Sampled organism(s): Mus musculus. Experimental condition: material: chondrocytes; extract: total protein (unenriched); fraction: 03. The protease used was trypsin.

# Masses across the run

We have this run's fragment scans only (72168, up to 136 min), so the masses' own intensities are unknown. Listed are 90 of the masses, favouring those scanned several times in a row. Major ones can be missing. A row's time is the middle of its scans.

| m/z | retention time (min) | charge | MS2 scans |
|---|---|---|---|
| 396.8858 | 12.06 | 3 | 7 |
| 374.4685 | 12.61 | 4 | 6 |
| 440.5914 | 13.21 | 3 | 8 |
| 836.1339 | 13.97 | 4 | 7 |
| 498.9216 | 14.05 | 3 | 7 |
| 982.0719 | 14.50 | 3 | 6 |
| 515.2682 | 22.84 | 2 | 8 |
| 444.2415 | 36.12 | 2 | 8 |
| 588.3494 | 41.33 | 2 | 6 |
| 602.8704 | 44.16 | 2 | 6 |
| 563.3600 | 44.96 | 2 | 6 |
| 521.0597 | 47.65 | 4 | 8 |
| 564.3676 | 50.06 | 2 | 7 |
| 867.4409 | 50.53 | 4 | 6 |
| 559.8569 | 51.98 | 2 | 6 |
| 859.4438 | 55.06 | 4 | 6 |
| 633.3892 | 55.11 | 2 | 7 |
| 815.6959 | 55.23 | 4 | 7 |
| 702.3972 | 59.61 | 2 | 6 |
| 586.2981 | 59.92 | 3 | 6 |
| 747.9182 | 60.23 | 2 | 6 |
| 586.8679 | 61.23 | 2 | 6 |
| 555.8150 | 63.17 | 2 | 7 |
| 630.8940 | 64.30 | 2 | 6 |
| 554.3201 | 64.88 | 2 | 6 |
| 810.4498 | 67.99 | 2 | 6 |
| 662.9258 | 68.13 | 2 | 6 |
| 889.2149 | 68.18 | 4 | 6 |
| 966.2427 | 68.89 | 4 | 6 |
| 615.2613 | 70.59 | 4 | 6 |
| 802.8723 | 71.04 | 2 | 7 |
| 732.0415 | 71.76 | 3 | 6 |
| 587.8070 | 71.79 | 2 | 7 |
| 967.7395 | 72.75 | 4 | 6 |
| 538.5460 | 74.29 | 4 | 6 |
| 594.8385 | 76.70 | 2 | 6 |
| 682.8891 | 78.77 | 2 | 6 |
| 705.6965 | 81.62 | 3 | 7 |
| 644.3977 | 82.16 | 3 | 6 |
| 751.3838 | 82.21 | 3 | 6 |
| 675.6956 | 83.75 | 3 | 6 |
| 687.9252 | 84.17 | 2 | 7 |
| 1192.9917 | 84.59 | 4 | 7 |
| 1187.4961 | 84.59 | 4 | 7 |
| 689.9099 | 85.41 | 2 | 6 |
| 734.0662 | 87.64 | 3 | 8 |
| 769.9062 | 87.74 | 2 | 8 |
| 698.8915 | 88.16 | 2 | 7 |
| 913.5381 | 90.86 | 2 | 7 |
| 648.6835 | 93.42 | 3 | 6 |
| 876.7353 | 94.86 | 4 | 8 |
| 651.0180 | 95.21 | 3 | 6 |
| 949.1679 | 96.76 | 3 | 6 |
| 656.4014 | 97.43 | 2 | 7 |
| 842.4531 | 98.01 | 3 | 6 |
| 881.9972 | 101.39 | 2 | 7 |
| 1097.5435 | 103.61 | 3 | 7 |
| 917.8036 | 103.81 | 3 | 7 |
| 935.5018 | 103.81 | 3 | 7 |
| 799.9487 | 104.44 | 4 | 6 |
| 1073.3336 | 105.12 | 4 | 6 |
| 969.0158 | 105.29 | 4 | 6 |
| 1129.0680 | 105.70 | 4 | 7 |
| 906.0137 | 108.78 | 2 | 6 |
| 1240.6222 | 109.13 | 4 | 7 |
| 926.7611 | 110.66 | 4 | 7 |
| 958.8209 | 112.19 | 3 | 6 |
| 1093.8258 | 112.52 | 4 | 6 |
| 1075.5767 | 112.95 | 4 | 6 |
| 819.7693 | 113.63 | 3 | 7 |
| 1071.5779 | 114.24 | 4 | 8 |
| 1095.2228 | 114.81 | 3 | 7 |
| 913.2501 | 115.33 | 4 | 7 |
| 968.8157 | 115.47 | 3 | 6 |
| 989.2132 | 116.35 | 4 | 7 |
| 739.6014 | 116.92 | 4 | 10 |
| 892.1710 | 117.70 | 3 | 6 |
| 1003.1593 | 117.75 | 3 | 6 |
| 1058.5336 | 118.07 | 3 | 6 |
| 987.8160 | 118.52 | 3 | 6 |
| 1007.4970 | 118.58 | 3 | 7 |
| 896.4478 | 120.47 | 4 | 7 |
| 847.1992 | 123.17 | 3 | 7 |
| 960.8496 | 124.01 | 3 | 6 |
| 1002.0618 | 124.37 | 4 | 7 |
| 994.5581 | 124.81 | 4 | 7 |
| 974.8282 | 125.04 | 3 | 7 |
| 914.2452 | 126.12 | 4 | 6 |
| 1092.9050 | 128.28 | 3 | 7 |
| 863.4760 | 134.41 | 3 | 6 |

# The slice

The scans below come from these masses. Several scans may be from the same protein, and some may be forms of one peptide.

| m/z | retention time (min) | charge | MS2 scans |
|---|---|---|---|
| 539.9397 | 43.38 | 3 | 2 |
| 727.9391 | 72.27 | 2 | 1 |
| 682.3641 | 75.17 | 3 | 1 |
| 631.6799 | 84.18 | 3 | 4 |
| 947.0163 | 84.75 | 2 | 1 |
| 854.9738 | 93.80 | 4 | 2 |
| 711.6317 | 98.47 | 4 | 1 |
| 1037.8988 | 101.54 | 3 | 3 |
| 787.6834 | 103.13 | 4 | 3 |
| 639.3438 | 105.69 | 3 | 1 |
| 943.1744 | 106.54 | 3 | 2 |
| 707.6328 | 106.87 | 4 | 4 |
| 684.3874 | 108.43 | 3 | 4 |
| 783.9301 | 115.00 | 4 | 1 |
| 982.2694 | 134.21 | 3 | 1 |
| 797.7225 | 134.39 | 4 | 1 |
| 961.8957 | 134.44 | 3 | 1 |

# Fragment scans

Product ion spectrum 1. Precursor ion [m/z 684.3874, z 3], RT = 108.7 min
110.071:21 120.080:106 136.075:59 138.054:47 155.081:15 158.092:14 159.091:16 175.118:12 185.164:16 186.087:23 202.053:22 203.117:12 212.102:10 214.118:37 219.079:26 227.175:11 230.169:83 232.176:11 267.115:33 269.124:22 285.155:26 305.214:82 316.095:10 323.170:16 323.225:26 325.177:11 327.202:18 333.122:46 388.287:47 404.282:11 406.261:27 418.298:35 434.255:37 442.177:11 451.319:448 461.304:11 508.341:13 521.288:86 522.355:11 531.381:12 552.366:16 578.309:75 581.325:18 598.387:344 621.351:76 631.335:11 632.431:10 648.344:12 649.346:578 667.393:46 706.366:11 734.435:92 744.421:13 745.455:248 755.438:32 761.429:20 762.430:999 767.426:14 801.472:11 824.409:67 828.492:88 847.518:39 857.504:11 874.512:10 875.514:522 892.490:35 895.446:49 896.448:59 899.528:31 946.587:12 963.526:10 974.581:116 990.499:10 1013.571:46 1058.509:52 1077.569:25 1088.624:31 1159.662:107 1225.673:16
Hits:
#1 [TMTpro]-TDGALLVNAM[Oxidation]FFK[TMTpro]	99%
From: Serpin H1 (Serpinh1, P19324)
Fragment assignments: 451.319 y1, 598.387 y2, 745.455 y3, 892.490 y4, 963.526 y5, 1077.569 y6, 406.261 b1, 521.288 b2, 578.309 b3, 649.346 b4, 762.430 b5, 875.514 b6, 974.581 b7, 1088.624 b8, 1159.662 b9, 828.492 y4-CH4SO, 899.528 y5-CH4SO, 1013.571 y6-CH4SO, 631.335 b4-H2O, 744.421 b5-H2O, 857.504 b6-H2O, 621.351 a4, 734.435 a5, 847.518 a6, 946.587 a7, 158.092 int NA-CO, 186.087 int NA, 214.118 int VN, 219.079 int AM[Oxidation], 227.175 int LL, 285.155 int VNA, 327.202 int LVN, 333.122 int NAM[Oxidation], 442.177 int M[Oxidation]FF, 120.080 immonium F, 305.214 intact tag

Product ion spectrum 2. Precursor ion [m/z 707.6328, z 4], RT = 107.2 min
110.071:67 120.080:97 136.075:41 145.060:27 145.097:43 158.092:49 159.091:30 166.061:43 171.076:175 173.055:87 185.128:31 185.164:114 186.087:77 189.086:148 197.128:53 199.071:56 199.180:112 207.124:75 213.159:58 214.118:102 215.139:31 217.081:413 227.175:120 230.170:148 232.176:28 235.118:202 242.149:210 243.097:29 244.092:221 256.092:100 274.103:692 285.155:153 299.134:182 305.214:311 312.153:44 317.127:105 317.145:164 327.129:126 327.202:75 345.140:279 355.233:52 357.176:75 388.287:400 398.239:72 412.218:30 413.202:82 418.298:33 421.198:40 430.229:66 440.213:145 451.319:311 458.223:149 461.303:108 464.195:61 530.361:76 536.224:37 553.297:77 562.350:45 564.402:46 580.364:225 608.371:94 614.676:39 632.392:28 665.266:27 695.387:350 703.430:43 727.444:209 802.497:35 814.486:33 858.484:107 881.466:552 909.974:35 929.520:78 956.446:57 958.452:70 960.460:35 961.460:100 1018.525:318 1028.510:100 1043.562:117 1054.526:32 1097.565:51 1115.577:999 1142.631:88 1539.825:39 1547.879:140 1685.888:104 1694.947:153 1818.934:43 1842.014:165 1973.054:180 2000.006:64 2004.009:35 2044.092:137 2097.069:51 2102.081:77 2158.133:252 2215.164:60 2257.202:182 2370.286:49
Hits:
#1 TDGALLVNAMFFK[TMTpro]PHWDEK[TMTpro]	99%
From: Serpin H1 (Serpinh1, P19324)
Fragment assignments: 451.319 y1, 580.364 y2, 695.387 y3, 881.466 y4, 1018.525 y5, 1115.577 y6, 1547.879 y7, 1694.947 y8, 1842.014 y9, 614.676 y9+++, 1973.054 y10, 2044.092 y11, 2158.133 y12, 2257.202 y13, 2370.286 y14, 217.081 b2, 274.103 b3, 345.140 b4, 458.223 b5, 562.350 y2-H2O, 1097.565 y6-H2O, 199.071 b2-H2O, 256.092 b3-H2O, 327.129 b4-H2O, 440.213 b5-H2O, 553.297 b6-H2O, 189.086 a2, 317.145 a4, 430.229 a5, 145.060 int DG-CO, 158.092 int NA-CO, 173.055 int DG, 185.128 int AL, 185.164 int LV-CO, 186.087 int NA, 199.180 int LL-CO, 207.124 int PH-CO, 213.159 int LV, 214.118 int VN, 227.175 int LL, 235.118 int PH, 242.149 int GAL, 244.092 int DGA, 285.155 int VNA, 317.127 int NAM, 327.202 int LVN, 355.233 int GALL, 357.176 int DGAL, 398.239 int LVNA, 421.198 int PHW, 464.195 int NAMF, 530.361 int K[TMTpro]P, 536.224 int PHWD, 665.266 int PHWDE, 727.444 int FFK[TMTpro], 814.486 int FK[TMTpro]PH, 858.484 int MFFK[TMTpro], 110.071 immonium H, 120.080 immonium F, 159.091 immonium W, 305.214 intact tag

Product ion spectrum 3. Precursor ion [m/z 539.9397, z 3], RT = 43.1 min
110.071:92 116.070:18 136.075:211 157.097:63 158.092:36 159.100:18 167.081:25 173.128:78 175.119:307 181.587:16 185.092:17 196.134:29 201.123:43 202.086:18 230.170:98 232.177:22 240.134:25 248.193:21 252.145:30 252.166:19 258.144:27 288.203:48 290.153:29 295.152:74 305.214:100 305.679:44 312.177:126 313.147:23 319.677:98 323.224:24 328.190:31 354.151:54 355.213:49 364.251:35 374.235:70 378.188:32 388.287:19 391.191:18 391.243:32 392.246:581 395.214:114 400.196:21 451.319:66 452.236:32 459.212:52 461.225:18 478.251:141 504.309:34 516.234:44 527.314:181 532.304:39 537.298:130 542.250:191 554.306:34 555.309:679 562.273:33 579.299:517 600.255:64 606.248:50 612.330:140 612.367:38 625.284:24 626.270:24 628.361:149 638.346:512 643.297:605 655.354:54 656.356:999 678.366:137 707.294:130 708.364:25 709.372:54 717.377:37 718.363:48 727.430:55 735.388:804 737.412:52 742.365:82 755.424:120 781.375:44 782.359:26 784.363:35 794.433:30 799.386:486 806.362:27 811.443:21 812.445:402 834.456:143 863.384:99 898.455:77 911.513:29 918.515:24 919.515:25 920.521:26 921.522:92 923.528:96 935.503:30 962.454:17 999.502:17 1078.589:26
Hits:
#1 [TMTpro]-SYTVGVTM[Oxidation]M[Oxidation]HR	99%
From: Serpin H1 (Serpinh1, P19324)
Fragment assignments: 175.119 y1, 312.177 y2, 459.212 y3, 606.248 y4, 707.294 y5, 354.151 y5++, 806.362 y6, 863.384 y7, 962.454 y8, 392.246 b1, 555.309 b2, 656.356 b3, 755.424 b4, 812.445 b5, 911.513 b6, 158.092 y1-NH3, 295.152 y2-NH3, 395.214 y3-CH4SO, 542.250 y4-CH4SO, 643.297 y5-CH4SO, 742.365 y6-CH4SO, 799.386 y7-CH4SO, 898.455 y8-CH4SO, 999.502 y9-CH4SO, 537.298 b2-H2O, 638.346 b3-H2O, 737.412 b4-H2O, 794.433 b5-H2O, 364.251 a1, 527.314 a2, 628.361 a3, 727.430 a4, 157.097 int VG, 173.128 int TV-CO, 201.123 int TV, 240.134 int TVG-H2O, 258.144 int TVG, 110.071 immonium H, 136.075 immonium Y, 305.214 intact tag

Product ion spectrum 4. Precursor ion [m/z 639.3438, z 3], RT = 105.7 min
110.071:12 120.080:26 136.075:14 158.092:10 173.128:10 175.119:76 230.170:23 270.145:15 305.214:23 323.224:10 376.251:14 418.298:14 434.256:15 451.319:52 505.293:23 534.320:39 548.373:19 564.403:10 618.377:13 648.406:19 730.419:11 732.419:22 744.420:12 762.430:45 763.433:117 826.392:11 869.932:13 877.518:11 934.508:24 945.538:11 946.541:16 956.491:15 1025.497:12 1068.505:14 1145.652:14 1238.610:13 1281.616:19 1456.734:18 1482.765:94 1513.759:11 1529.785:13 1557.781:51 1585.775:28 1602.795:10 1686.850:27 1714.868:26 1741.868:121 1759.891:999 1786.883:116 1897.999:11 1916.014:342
Hits:
#1 [TMTpro]-EAINVEQAFQTIAR and a sodium ion in place of a proton (+21.982 Da), position not fixed by the fragments	90%
From: Ras-related protein Rab-7a (Rab7a, P51150)
Fragment assignments: 175.119 y1, 934.508 y8, 1482.765 y13, 434.256 b1, 505.293 b2, 618.377 b3, 732.419 b4, 1456.734 b10, 1557.781 b11, 158.092 y1-NH3, 1068.505 y9-NH3, 1281.616 y11-NH3, 1529.785 a11, 1916.014 precursor, 120.080 immonium F, 305.214 intact tag

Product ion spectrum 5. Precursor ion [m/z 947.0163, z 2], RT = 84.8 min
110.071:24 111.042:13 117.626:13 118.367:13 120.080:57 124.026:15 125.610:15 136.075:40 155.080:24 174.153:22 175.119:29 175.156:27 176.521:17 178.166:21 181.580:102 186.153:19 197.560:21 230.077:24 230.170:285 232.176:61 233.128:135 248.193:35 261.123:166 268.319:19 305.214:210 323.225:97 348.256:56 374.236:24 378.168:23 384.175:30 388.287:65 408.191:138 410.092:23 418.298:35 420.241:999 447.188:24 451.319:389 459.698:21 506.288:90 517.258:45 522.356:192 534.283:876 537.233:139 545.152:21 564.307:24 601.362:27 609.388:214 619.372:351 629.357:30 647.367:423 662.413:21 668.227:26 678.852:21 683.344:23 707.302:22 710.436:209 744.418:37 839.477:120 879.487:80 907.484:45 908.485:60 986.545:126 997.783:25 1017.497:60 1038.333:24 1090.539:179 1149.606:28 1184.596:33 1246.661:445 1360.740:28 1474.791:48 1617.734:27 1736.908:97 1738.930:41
Hits:
#1 [TMTpro]-N[Deamidated]NIPYFETSAK[TMTpro]	95%
#2 [TMTpro]-NN[Deamidated]IPYFETSAK[TMTpro]	5%
From: Ras-related protein Rab-7a (Rab7a, P51150)
Fragment assignments (best match): 451.319 y1, 522.356 y2, 609.388 y3, 710.436 y4, 839.477 y5, 986.545 y6, 1149.606 y7, 1246.661 y8, 420.241 b1, 534.283 b2, 647.367 b3, 744.418 b4, 907.484 b5, 517.258 b2-NH3, 629.357 b3-H2O, 506.288 a2, 619.372 a3, 879.487 a5, 233.128 int PY-CO, 261.123 int PY, 378.168 int FET, 408.191 int PYF, 537.233 int PYFE, 120.080 immonium F, 136.075 immonium Y, 305.214 intact tag

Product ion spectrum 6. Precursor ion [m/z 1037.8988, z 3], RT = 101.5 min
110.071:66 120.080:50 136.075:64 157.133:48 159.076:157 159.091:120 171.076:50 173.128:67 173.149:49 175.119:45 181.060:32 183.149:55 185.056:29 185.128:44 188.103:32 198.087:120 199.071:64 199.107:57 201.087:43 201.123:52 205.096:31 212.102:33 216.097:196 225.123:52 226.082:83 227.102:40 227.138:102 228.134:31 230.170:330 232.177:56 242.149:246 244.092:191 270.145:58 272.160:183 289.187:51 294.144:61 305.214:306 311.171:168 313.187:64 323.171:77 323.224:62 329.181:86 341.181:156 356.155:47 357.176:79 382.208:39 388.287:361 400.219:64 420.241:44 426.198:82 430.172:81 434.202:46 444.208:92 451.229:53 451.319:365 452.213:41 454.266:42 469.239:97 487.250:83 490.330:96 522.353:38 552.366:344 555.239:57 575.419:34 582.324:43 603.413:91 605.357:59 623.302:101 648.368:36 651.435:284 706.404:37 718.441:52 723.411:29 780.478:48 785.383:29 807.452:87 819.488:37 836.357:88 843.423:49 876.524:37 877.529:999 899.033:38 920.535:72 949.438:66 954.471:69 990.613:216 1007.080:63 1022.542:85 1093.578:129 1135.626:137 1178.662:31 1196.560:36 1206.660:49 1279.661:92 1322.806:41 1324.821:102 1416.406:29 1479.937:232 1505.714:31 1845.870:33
Hits:
#1 SALQSINEWASQTTDGK[TMTpro]LPEVTK[TMTpro]	99%
From: Serpin H1 (Serpinh1, P19324)
Fragment assignments: 451.319 y1, 552.366 y2, 651.435 y3, 780.478 y4, 877.529 y5, 990.613 y6, 1479.937 y8, 899.033 y11++, 159.076 b2, 272.160 b3, 400.219 b4, 487.250 b5, 843.423 b8, 382.208 b4-H2O, 469.239 b5-H2O, 582.324 b6-H2O, 311.171 int LQS-H2O, 313.187 int ALQ, 329.181 int LQS, 357.176 int INE, 430.172 int NEW, 444.208 int SINE, 603.413 int GK[TMTpro]L, 605.357 int DGK[TMTpro], 706.404 int TDGK[TMTpro], 718.441 int DGK[TMTpro]L, 159.091 immonium W, 305.214 intact tag

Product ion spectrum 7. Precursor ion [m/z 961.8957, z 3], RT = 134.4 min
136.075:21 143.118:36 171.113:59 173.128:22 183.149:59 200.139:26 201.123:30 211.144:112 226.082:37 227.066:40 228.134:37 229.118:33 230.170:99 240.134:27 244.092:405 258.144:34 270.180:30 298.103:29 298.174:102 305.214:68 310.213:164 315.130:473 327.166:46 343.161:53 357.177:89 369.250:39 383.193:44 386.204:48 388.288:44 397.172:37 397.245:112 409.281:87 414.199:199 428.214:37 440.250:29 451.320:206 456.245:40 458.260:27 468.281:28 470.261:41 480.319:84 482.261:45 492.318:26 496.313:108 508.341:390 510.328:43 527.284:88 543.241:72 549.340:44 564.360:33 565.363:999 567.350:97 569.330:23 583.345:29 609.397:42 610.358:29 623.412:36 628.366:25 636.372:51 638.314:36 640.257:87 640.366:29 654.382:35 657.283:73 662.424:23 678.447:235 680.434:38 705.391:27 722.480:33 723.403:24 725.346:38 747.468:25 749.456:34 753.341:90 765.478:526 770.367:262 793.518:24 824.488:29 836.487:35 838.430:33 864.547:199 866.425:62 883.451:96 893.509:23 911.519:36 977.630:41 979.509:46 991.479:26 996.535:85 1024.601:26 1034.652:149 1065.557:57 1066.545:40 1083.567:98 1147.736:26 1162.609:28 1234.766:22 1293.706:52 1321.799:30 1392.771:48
Hits:
#1 DQAVENILLSPLVVASSLGLVSLGGK[TMTpro]	99%
From: Serpin H1 (Serpinh1, P19324)
Fragment assignments: 451.320 y1, 508.341 y2, 565.363 y3, 678.447 y4, 765.478 y5, 864.547 y6, 977.630 y7, 1034.652 y8, 1147.736 y9, 1234.766 y10, 1321.799 y11, 244.092 b2, 315.130 b3, 414.199 b4, 543.241 b5, 657.283 b6, 770.367 b7, 883.451 b8, 996.535 b9, 1083.567 b10, 1293.706 b12, 1392.771 b13, 747.468 y5-H2O, 480.319 y7-H2O++, 226.082 b2-H2O, 227.066 b2-NH3, 298.103 b3-NH3, 397.172 b4-NH3, 640.257 b6-NH3, 753.341 b7-NH3, 866.425 b8-NH3, 979.509 b9-NH3, 1065.557 b10-H2O, 1066.545 b10-NH3, 1162.609 b11-H2O, 386.204 a4, 143.118 int AV-CO, 171.113 int AV, 173.128 int LS-CO, 183.149 int PL-CO, 200.139 int NI-CO, 201.123 int LS, 211.144 int PL, 228.134 int NI, 229.118 int VE, 240.134 int VAS-H2O, 258.144 int VAS, 270.180 int VVA, 298.174 int LSP, 310.213 int PLV, 343.161 int VEN, 357.177 int ENI, 397.245 int SPLV, 409.281 int PLVV, 428.214 int QAVE, 456.245 int VENI, 470.261 int ENIL, 567.350 int PLVVAS, 305.214 intact tag

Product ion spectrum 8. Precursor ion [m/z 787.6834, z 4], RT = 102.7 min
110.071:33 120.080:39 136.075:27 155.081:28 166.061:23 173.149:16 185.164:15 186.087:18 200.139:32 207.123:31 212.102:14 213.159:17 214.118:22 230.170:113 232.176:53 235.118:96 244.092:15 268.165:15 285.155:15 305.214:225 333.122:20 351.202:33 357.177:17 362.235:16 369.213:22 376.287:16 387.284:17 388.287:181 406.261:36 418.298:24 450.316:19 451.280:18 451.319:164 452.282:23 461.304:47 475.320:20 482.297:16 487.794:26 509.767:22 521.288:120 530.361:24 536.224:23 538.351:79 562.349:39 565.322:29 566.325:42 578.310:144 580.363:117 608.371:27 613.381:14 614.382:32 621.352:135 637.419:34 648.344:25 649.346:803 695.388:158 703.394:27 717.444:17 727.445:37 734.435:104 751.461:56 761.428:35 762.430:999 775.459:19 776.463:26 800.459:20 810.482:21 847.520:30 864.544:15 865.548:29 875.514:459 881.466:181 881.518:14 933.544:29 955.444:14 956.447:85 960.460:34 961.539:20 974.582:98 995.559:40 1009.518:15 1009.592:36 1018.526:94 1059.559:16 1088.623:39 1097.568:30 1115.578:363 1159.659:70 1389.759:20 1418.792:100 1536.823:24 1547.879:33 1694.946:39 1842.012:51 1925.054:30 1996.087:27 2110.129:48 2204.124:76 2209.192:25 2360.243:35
Relative to scan 2, the neutral mass is about 320.20 Da heavier. Recurring here: scan 2's y2, y3, y4, y5, y6, y7, y8 and y9.
Hits:
#1 [TMTpro]-TDGALLVNAM[Oxidation]FFK[TMTpro]PHWDEK[TMTpro]	99%
From: Serpin H1 (Serpinh1, P19324)
Fragment assignments: 451.319 y1, 580.363 y2, 695.388 y3, 881.466 y4, 1018.526 y5, 509.767 y5++, 1115.578 y6, 1547.879 y7, 1694.946 y8, 1842.012 y9, 406.261 b1, 521.288 b2, 578.310 b3, 649.346 b4, 762.430 b5, 875.514 b6, 974.582 b7, 1088.623 b8, 1159.659 b9, 562.349 y2-H2O, 1097.568 y6-H2O, 1925.054 y10-CH4SO, 1996.087 y11-CH4SO, 2110.129 y12-CH4SO, 2209.192 y13-CH4SO, 1389.759 b11-CH4SO, 621.352 a4, 734.435 a5, 847.520 a6, 185.164 int LV-CO, 186.087 int NA, 207.123 int PH-CO, 213.159 int LV, 214.118 int VN, 235.118 int PH, 244.092 int DGA, 285.155 int VNA, 333.122 int NAM[Oxidation], 357.177 int DGAL, 530.361 int K[TMTpro]P, 536.224 int PHWD, 727.445 int FFK[TMTpro], 110.071 immonium H, 120.080 immonium F, 305.214 intact tag

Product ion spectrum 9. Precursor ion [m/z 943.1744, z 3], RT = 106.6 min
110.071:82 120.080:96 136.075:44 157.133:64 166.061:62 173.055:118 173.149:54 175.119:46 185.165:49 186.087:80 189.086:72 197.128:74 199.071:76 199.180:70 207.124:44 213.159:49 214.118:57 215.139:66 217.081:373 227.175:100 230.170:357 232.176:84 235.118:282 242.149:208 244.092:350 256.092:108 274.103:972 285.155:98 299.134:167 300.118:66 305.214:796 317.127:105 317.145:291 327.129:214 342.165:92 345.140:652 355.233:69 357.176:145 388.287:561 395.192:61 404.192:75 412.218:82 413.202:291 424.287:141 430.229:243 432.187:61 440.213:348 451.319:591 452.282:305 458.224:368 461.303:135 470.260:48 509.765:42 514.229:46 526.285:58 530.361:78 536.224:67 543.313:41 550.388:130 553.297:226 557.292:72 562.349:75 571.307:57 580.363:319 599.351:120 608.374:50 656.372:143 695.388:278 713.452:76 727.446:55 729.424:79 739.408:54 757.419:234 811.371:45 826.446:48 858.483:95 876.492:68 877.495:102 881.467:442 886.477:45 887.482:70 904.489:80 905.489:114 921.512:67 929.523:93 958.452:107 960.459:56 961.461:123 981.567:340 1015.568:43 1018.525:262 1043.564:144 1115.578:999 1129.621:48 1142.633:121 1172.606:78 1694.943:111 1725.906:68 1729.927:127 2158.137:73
The same neutral mass as scan 2, in a different charge state. Recurring here: that scan's y1, y2, y3, y4, y5, y6, y8 and y12.
Hits:
#1 TDGALLVNAMFFK[TMTpro]PHWDEK[TMTpro]	99%
From: Serpin H1 (Serpinh1, P19324)
Fragment assignments: 451.319 y1, 580.363 y2, 695.388 y3, 881.467 y4, 1018.525 y5, 509.765 y5++, 1115.578 y6, 1694.943 y8, 921.512 y9++, 2158.137 y12, 217.081 b2, 274.103 b3, 345.140 b4, 458.224 b5, 571.307 b6, 905.489 b14++, 562.349 y2-H2O, 199.071 b2-H2O, 256.092 b3-H2O, 327.129 b4-H2O, 440.213 b5-H2O, 553.297 b6-H2O, 189.086 a2, 317.145 a4, 430.229 a5, 543.313 a6, 173.055 int DG, 185.165 int LV-CO, 186.087 int NA, 199.180 int LL-CO, 207.124 int PH-CO, 213.159 int LV, 214.118 int VN, 227.175 int LL, 235.118 int PH, 242.149 int GAL, 244.092 int DGA, 285.155 int VNA, 317.127 int NAM, 355.233 int GALL, 357.176 int DGAL, 530.361 int K[TMTpro]P, 536.224 int PHWD, 727.446 int FFK[TMTpro], 858.483 int MFFK[TMTpro], 110.071 immonium H, 120.080 immonium F, 305.214 intact tag

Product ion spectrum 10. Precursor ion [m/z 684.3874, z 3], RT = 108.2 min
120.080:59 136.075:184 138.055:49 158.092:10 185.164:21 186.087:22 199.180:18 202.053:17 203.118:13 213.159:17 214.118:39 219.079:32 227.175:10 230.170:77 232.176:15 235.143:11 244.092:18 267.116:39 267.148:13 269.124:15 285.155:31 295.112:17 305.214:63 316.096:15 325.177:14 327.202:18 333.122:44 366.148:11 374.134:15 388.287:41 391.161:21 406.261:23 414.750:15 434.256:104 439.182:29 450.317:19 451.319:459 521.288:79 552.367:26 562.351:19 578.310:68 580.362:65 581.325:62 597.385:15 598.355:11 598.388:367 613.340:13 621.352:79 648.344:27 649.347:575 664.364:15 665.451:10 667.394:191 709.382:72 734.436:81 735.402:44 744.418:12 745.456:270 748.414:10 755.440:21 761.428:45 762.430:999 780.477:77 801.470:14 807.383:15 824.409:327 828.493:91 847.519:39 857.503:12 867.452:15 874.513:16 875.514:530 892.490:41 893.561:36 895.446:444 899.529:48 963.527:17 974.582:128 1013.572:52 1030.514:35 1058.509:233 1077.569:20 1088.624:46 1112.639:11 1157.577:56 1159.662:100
The same precursor as scan 1. Shared peaks include scan 1's b8, b9, y1, y2, y3, y4, y5 and y6.
Hits:
#1 [TMTpro]-TDGALLVNAM[Oxidation]FFK[TMTpro]	99%
From: Serpin H1 (Serpinh1, P19324)
Fragment assignments: 451.319 y1, 598.388 y2, 745.456 y3, 892.490 y4, 963.527 y5, 1077.569 y6, 406.261 b1, 521.288 b2, 578.310 b3, 649.347 b4, 762.430 b5, 875.514 b6, 974.582 b7, 1088.624 b8, 1159.662 b9, 828.493 y4-CH4SO, 899.529 y5-CH4SO, 1013.572 y6-CH4SO, 1112.639 y7-CH4SO, 744.418 b5-H2O, 857.503 b6-H2O, 621.352 a4, 734.436 a5, 847.519 a6, 158.092 int NA-CO, 185.164 int LV-CO, 186.087 int NA, 199.180 int LL-CO, 213.159 int LV, 214.118 int VN, 219.079 int AM[Oxidation], 227.175 int LL, 244.092 int DGA, 267.116 int M[Oxidation]F-CO, 285.155 int VNA, 295.112 int M[Oxidation]F, 327.202 int LVN, 333.122 int NAM[Oxidation], 366.148 int AM[Oxidation]F, 120.080 immonium F, 305.214 intact tag

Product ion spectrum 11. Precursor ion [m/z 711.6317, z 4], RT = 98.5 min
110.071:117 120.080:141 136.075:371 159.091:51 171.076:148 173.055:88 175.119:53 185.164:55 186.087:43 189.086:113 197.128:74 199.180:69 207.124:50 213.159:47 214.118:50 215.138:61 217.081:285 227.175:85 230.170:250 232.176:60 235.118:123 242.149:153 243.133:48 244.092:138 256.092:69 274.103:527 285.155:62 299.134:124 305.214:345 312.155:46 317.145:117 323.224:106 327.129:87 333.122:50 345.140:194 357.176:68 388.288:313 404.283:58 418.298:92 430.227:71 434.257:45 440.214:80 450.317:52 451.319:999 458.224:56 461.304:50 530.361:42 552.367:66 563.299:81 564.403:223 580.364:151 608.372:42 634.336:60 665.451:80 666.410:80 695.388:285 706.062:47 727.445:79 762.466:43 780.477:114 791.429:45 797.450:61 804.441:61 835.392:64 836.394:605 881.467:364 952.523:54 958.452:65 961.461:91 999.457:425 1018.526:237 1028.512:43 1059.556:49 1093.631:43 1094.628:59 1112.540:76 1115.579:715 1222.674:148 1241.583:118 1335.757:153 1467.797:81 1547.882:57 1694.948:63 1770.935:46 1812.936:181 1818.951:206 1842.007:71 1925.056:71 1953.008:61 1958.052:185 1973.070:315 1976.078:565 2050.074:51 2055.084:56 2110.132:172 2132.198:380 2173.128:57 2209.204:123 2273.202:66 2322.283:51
Against scan 8, this peptide measures about 304.21 Da lighter. The peaks in common include scan 8's y2, y3, y4, y5, y6, y7, y8 and y9. Shifted by that mass: that scan's b2 to 217.081, b3 to 274.103, b4 to 345.140, b5 to 458.224.
Hits:
#1 TDGALLVNAM[Oxidation]FFK[TMTpro]PHWDEK[TMTpro]	99%
From: Serpin H1 (Serpinh1, P19324)
Fragment assignments: 451.319 y1, 580.364 y2, 695.388 y3, 881.467 y4, 1018.526 y5, 1115.579 y6, 1547.882 y7, 1694.948 y8, 1842.007 y9, 2273.202 y13, 217.081 b2, 274.103 b3, 345.140 b4, 458.224 b5, 1925.056 y10-CH4SO, 2110.132 y12-CH4SO, 2209.204 y13-CH4SO, 2322.283 y14-CH4SO, 256.092 b3-H2O, 327.129 b4-H2O, 440.214 b5-H2O, 189.086 a2, 317.145 a4, 430.227 a5, 242.149 int GAL, 244.092 int DGA, 285.155 int VNA, 333.122 int NAM[Oxidation], 357.176 int DGAL, 727.445 int FFK[TMTpro], 110.071 immonium H, 120.080 immonium F, 159.091 immonium W, 305.214 intact tag

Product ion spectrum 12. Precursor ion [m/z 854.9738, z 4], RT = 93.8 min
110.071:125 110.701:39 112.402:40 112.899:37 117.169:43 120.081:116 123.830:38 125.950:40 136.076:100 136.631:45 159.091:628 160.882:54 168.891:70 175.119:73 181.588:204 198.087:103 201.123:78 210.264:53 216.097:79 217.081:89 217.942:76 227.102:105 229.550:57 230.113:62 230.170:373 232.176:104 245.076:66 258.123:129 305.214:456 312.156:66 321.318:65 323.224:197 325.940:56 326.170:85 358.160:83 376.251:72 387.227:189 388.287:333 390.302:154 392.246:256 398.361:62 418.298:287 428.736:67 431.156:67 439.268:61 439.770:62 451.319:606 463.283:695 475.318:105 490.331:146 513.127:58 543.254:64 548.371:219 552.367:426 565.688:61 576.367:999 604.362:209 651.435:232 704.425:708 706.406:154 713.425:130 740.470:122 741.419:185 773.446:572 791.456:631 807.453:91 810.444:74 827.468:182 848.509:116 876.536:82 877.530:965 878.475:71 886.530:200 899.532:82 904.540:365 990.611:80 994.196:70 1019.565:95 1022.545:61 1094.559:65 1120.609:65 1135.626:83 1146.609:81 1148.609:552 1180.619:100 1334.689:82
Relative to scan 6, this peptide measures about 305.19 Da heavier. Shared peaks include scan 6's y1, y2, y3, y5 and y6. Shifted by that mass: scan 6's b8 to 1148.609.
Hits:
#1 [TMTpro]-SALQSIN[Deamidated]EWASQTTDGK[TMTpro]LPEVTK[TMTpro]	99%
From: Serpin H1 (Serpinh1, P19324)
Fragment assignments: 451.319 y1, 552.367 y2, 651.435 y3, 877.530 y5, 439.268 y5++, 990.611 y6, 740.470 y8++, 848.509 y10++, 392.246 b1, 463.283 b2, 576.367 b3, 704.425 b4, 791.456 b5, 904.540 b6, 1019.565 b7, 1148.609 b8, 1334.689 b9, 773.446 b5-H2O, 886.530 b6-H2O, 548.371 a3, 1120.609 a8, 198.087 int QS-H2O, 201.123 int SI, 216.097 int QS, 217.081 int TD, 227.102 int PE, 230.113 int QT, 245.076 int N[Deamidated]E, 258.123 int WA, 326.170 int PEV, 358.160 int IN[Deamidated]E, 431.156 int N[Deamidated]EW, 490.331 int GK[TMTpro], 706.406 int TDGK[TMTpro], 159.091 immonium W, 305.214 intact tag, 439.770 y5++ 13C

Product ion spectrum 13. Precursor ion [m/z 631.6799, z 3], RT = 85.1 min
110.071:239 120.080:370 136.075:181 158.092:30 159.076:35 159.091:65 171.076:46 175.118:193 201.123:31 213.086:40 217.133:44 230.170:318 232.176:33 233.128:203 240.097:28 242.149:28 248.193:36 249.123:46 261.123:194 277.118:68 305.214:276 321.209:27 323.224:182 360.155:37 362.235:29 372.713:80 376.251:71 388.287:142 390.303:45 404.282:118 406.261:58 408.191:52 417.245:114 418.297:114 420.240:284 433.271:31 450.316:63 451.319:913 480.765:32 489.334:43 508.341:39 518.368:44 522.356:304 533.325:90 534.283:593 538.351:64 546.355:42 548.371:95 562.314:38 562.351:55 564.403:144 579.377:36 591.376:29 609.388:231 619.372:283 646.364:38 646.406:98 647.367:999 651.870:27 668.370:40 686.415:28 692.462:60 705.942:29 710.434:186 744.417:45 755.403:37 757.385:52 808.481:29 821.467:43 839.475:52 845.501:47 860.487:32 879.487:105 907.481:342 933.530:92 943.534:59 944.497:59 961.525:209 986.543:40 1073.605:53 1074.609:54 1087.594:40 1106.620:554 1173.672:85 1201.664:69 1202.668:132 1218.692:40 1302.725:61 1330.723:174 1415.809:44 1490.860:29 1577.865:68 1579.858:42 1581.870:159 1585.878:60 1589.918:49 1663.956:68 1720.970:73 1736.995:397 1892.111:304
Same neutral mass as scan 5, in a different charge state and at about the same time. Shared peaks include scan 5's b4, b5, y1, y2, y3, y4, y5 and y6.
Hits:
#1 [TMTpro]-N[Deamidated]NIPYFETSAK[TMTpro]	98%
From: Ras-related protein Rab-7a (Rab7a, P51150)
Fragment assignments: 451.319 y1, 522.356 y2, 609.388 y3, 710.434 y4, 839.475 y5, 986.543 y6, 420.240 b1, 534.283 b2, 647.367 b3, 744.417 b4, 907.481 b5, 591.376 y3-H2O, 821.467 y5-H2O, 619.372 a3, 879.487 a5, 408.191 int PYF, 120.080 immonium F, 136.075 immonium Y, 305.214 intact tag

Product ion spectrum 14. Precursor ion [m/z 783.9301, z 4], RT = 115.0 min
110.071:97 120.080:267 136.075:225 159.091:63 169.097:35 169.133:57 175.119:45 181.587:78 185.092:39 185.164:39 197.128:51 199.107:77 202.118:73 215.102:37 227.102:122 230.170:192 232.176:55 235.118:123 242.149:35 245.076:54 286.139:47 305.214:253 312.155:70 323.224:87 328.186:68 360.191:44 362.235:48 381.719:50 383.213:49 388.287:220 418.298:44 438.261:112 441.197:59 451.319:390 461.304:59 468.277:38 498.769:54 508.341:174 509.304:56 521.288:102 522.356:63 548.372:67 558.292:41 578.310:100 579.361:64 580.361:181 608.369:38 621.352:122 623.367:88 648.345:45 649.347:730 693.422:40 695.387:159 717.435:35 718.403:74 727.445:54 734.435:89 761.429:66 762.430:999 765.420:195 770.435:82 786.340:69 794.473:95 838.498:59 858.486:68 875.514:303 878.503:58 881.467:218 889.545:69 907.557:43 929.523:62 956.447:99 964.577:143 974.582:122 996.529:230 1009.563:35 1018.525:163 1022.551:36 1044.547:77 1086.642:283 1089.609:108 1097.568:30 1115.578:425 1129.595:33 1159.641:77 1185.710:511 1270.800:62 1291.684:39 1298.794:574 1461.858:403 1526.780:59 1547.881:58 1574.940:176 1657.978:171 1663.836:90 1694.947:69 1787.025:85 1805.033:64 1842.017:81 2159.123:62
Compared with scan 2, this peptide measures about 305.19 Da heavier. Recurring here: that scan's y2, y3, y4, y5, y6, y7, y8 and y9.
Hits:
#1 [TMTpro]-TDGALLVN[Deamidated]AMFFK[TMTpro]PHWDEK[TMTpro]	99%
From: Serpin H1 (Serpinh1, P19324)
Fragment assignments: 451.319 y1, 580.361 y2, 695.387 y3, 881.467 y4, 1018.525 y5, 1115.578 y6, 558.292 y6++, 1547.881 y7, 1694.947 y8, 1842.017 y9, 1022.551 y11++, 2159.123 y12, 1129.595 y13++, 521.288 b2, 578.310 b3, 649.347 b4, 762.430 b5, 875.514 b6, 974.582 b7, 1089.609 b8, 1291.684 b10, 1009.563 b13++, 1097.568 y6-H2O, 621.352 a4, 734.435 a5, 242.149 int GAL, 286.139 int VN[Deamidated]A, 328.186 int LVN[Deamidated], 727.445 int FFK[TMTpro], 858.486 int MFFK[TMTpro], 110.071 immonium H, 120.080 immonium F, 159.091 immonium W, 305.214 intact tag

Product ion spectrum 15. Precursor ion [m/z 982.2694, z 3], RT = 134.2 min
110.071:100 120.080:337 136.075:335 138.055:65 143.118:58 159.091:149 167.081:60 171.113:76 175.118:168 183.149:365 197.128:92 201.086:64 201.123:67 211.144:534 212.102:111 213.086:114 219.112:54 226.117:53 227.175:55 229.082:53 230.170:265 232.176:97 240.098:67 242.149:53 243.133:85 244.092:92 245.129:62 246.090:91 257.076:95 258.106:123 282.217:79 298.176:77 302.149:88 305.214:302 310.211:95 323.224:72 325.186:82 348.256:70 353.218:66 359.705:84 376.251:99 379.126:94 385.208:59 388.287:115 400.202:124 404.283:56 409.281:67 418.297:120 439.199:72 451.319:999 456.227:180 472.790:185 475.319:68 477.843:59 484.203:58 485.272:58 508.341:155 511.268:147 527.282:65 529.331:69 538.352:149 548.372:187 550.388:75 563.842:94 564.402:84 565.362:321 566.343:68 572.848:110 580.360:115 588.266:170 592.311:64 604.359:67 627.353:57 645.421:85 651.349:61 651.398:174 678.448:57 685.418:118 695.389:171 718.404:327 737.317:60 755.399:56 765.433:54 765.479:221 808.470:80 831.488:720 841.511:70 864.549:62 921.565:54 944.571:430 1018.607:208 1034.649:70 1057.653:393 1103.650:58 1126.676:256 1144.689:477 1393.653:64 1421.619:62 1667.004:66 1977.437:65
Compared with scan 7, this peptide measures about 61.12 Da heavier. The peaks in common include scan 7's y1, y2, y3, y4, y5, y6 and y8. Shifted by that mass: that scan's b3 to 376.251 (b1 here), b4 to 475.319 (b2 here), b5 to 604.359 (b3 here), b6 to 718.404 (b4 here), b7 to 831.488 (b5 here).
Hits:
#1 [TMTpro]-AVENILLSPLVVASSLGLVSLGGK[TMTpro]	99%
From: Serpin H1 (Serpinh1, P19324)
Fragment assignments: 451.319 y1, 508.341 y2, 565.362 y3, 678.448 y4, 765.479 y5, 864.549 y6, 1034.649 y8, 376.251 b1, 475.319 b2, 604.359 b3, 718.404 b4, 831.488 b5, 944.571 b6, 1057.653 b7, 1144.689 b8, 1126.676 b8-H2O, 348.256 a1, 298.176 int LSP, 310.211 int PLV, 409.281 int PLVV, 305.214 intact tag

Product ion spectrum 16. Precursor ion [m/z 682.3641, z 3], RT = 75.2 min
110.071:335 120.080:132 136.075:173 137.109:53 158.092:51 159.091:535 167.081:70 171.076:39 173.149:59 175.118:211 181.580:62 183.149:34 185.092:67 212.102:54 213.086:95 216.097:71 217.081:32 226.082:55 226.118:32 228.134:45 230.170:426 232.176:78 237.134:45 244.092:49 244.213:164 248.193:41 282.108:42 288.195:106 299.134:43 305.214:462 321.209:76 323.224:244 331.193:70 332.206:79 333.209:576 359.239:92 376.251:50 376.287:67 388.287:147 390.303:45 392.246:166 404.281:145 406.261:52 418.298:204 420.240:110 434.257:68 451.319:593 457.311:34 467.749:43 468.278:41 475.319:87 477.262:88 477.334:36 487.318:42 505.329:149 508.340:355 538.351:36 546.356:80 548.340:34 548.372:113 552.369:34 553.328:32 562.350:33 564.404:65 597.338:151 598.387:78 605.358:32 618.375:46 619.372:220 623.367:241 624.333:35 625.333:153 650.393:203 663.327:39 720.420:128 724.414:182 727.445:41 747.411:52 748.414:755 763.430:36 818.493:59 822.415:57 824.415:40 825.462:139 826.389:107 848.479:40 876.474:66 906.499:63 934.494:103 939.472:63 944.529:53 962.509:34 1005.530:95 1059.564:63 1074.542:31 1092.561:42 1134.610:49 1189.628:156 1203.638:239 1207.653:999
Hits:
#1 [TMTpro]-SINEWASQTTDGK[TMTpro]	99%
From: Serpin H1 (Serpinh1, P19324)
Fragment assignments: 451.319 y1, 508.340 y2, 623.367 y3, 724.414 y4, 825.462 y5, 477.262 y6++, 392.246 b1, 505.329 b2, 619.372 b3, 748.414 b4, 934.494 b5, 1005.530 b6, 1092.561 b7, 605.358 y3-H2O, 487.318 b2-H2O, 1074.542 b7-H2O, 477.334 a2, 720.420 a4, 906.499 a5, 159.091 immonium W, 305.214 intact tag

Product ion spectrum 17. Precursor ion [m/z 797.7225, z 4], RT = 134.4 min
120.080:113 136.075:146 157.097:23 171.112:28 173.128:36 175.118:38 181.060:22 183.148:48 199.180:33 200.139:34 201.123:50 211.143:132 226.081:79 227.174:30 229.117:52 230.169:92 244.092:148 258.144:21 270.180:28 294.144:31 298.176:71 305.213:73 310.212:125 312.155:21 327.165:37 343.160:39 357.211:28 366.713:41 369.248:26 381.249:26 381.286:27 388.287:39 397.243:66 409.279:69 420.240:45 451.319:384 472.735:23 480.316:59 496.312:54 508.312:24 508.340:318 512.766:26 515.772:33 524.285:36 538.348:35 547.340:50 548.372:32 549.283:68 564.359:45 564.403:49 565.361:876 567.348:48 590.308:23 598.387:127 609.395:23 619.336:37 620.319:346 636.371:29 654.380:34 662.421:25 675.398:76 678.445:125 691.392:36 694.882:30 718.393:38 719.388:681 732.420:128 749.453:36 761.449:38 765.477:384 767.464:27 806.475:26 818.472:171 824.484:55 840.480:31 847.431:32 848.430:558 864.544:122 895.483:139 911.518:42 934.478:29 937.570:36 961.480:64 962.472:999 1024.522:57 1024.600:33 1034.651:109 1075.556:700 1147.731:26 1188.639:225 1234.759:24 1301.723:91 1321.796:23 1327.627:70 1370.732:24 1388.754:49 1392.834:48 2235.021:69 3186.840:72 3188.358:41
Relative to scan 7, the neutral mass is about 304.20 Da heavier. Recurring here: that scan's y3, y4, y5, y6, y8, y9, y10 and y11. Shifted by that mass: that scan's b3 to 619.336, b6 to 961.480.
Hits:
#1 [TMTpro]-DQAVENILLSPLVVASSLGLVSLGGK[TMTpro]	99%
From: Serpin H1 (Serpinh1, P19324)
Fragment assignments: 451.319 y1, 508.340 y2, 565.361 y3, 678.445 y4, 765.477 y5, 864.544 y6, 1034.651 y8, 1147.731 y9, 1234.759 y10, 1321.796 y11, 1392.834 y12, 420.240 b1, 619.336 b3, 961.480 b6, 480.316 y7-H2O++, 258.144 int VAS, 270.180 int VVA, 298.176 int LSP, 310.212 int PLV, 343.160 int VEN, 357.211 int VVAS, 397.243 int SPLV, 409.279 int PLVV, 567.348 int PLVVAS, 305.213 intact tag

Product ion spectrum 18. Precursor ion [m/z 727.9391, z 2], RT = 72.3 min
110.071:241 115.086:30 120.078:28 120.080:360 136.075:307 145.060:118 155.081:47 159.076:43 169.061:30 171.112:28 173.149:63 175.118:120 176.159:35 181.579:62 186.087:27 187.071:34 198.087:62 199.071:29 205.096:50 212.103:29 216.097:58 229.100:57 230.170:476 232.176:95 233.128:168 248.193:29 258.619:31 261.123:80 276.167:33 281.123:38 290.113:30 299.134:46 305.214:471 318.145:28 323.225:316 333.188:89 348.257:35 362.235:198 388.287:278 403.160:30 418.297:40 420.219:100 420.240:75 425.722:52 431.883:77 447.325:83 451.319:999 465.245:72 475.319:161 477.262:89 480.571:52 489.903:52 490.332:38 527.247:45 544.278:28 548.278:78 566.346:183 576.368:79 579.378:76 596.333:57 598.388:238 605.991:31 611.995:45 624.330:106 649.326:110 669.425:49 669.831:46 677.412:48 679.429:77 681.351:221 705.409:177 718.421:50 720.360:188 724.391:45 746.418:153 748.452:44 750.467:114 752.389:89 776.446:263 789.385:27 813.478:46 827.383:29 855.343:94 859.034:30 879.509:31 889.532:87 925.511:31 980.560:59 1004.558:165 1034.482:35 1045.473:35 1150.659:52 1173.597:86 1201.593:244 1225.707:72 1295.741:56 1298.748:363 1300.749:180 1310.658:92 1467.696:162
Hits:
#1 [TMTpro]-GLTEAIDK[TMTpro]	99%
From: Serpin H1 (Serpinh1, P19324)
Fragment assignments: 451.319 y1, 566.346 y2, 679.429 y3, 750.467 y4, 879.509 y5, 980.560 y6, 362.235 b1, 475.319 b2, 576.368 b3, 705.409 b4, 776.446 b5, 889.532 b6, 1004.558 b7, 447.325 a2, 677.412 a4, 748.452 a5, 305.214 intact tag

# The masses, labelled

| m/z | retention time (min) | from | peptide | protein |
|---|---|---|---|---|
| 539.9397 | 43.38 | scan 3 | [TMTpro]-SYTVGVTM[Oxidation]M[Oxidation]HR | Serpinh1 |
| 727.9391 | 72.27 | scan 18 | [TMTpro]-GLTEAIDK[TMTpro] | Serpinh1 |
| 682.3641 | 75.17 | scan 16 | [TMTpro]-SINEWASQTTDGK[TMTpro] | Serpinh1 |
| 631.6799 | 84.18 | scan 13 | [TMTpro]-N[Deamidated]NIPYFETSAK[TMTpro] | Rab7a |
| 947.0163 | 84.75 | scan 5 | [TMTpro]-N[Deamidated]NIPYFETSAK[TMTpro] (site uncertain) | Rab7a |
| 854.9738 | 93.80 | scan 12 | [TMTpro]-SALQSIN[Deamidated]EWASQTTDGK[TMTpro]LPEVTK[TMTpro] | Serpinh1 |
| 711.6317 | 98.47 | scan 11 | TDGALLVNAM[Oxidation]FFK[TMTpro]PHWDEK[TMTpro] | Serpinh1 |
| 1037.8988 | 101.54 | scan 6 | SALQSINEWASQTTDGK[TMTpro]LPEVTK[TMTpro] | Serpinh1 |
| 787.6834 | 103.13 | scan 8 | [TMTpro]-TDGALLVNAM[Oxidation]FFK[TMTpro]PHWDEK[TMTpro] | Serpinh1 |
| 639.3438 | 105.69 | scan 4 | [TMTpro]-EAINVEQAFQTIAR with a sodium ion in place of a proton (+21.982 Da) (unlocalised) | Rab7a |
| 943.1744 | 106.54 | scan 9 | TDGALLVNAMFFK[TMTpro]PHWDEK[TMTpro] | Serpinh1 |
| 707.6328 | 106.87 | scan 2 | TDGALLVNAMFFK[TMTpro]PHWDEK[TMTpro] | Serpinh1 |
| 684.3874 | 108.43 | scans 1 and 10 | [TMTpro]-TDGALLVNAM[Oxidation]FFK[TMTpro] | Serpinh1 |
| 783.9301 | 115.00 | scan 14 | [TMTpro]-TDGALLVN[Deamidated]AMFFK[TMTpro]PHWDEK[TMTpro] | Serpinh1 |
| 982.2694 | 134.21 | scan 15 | [TMTpro]-AVENILLSPLVVASSLGLVSLGGK[TMTpro] | Serpinh1 |
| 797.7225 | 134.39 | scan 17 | [TMTpro]-DQAVENILLSPLVVASSLGLVSLGGK[TMTpro] | Serpinh1 |
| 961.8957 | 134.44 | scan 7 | DQAVENILLSPLVVASSLGLVSLGGK[TMTpro] | Serpinh1 |

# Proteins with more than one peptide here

- Scans 1, 2, 3, 6, 7, 8, 9, 10, 11, 12, 14, 15, 16, 17 and 18: 8 peptides of Serpin H1 (Serpinh1, P19324). These scans cover residues 60-85, 167-189, 194-212, 228-238 and 324-331 of its 417 residues.
- Scans 4, 5 and 13: 2 peptides of Ras-related protein Rab-7a (Rab7a, P51150). These scans cover residues 147-171 of its 207 residues.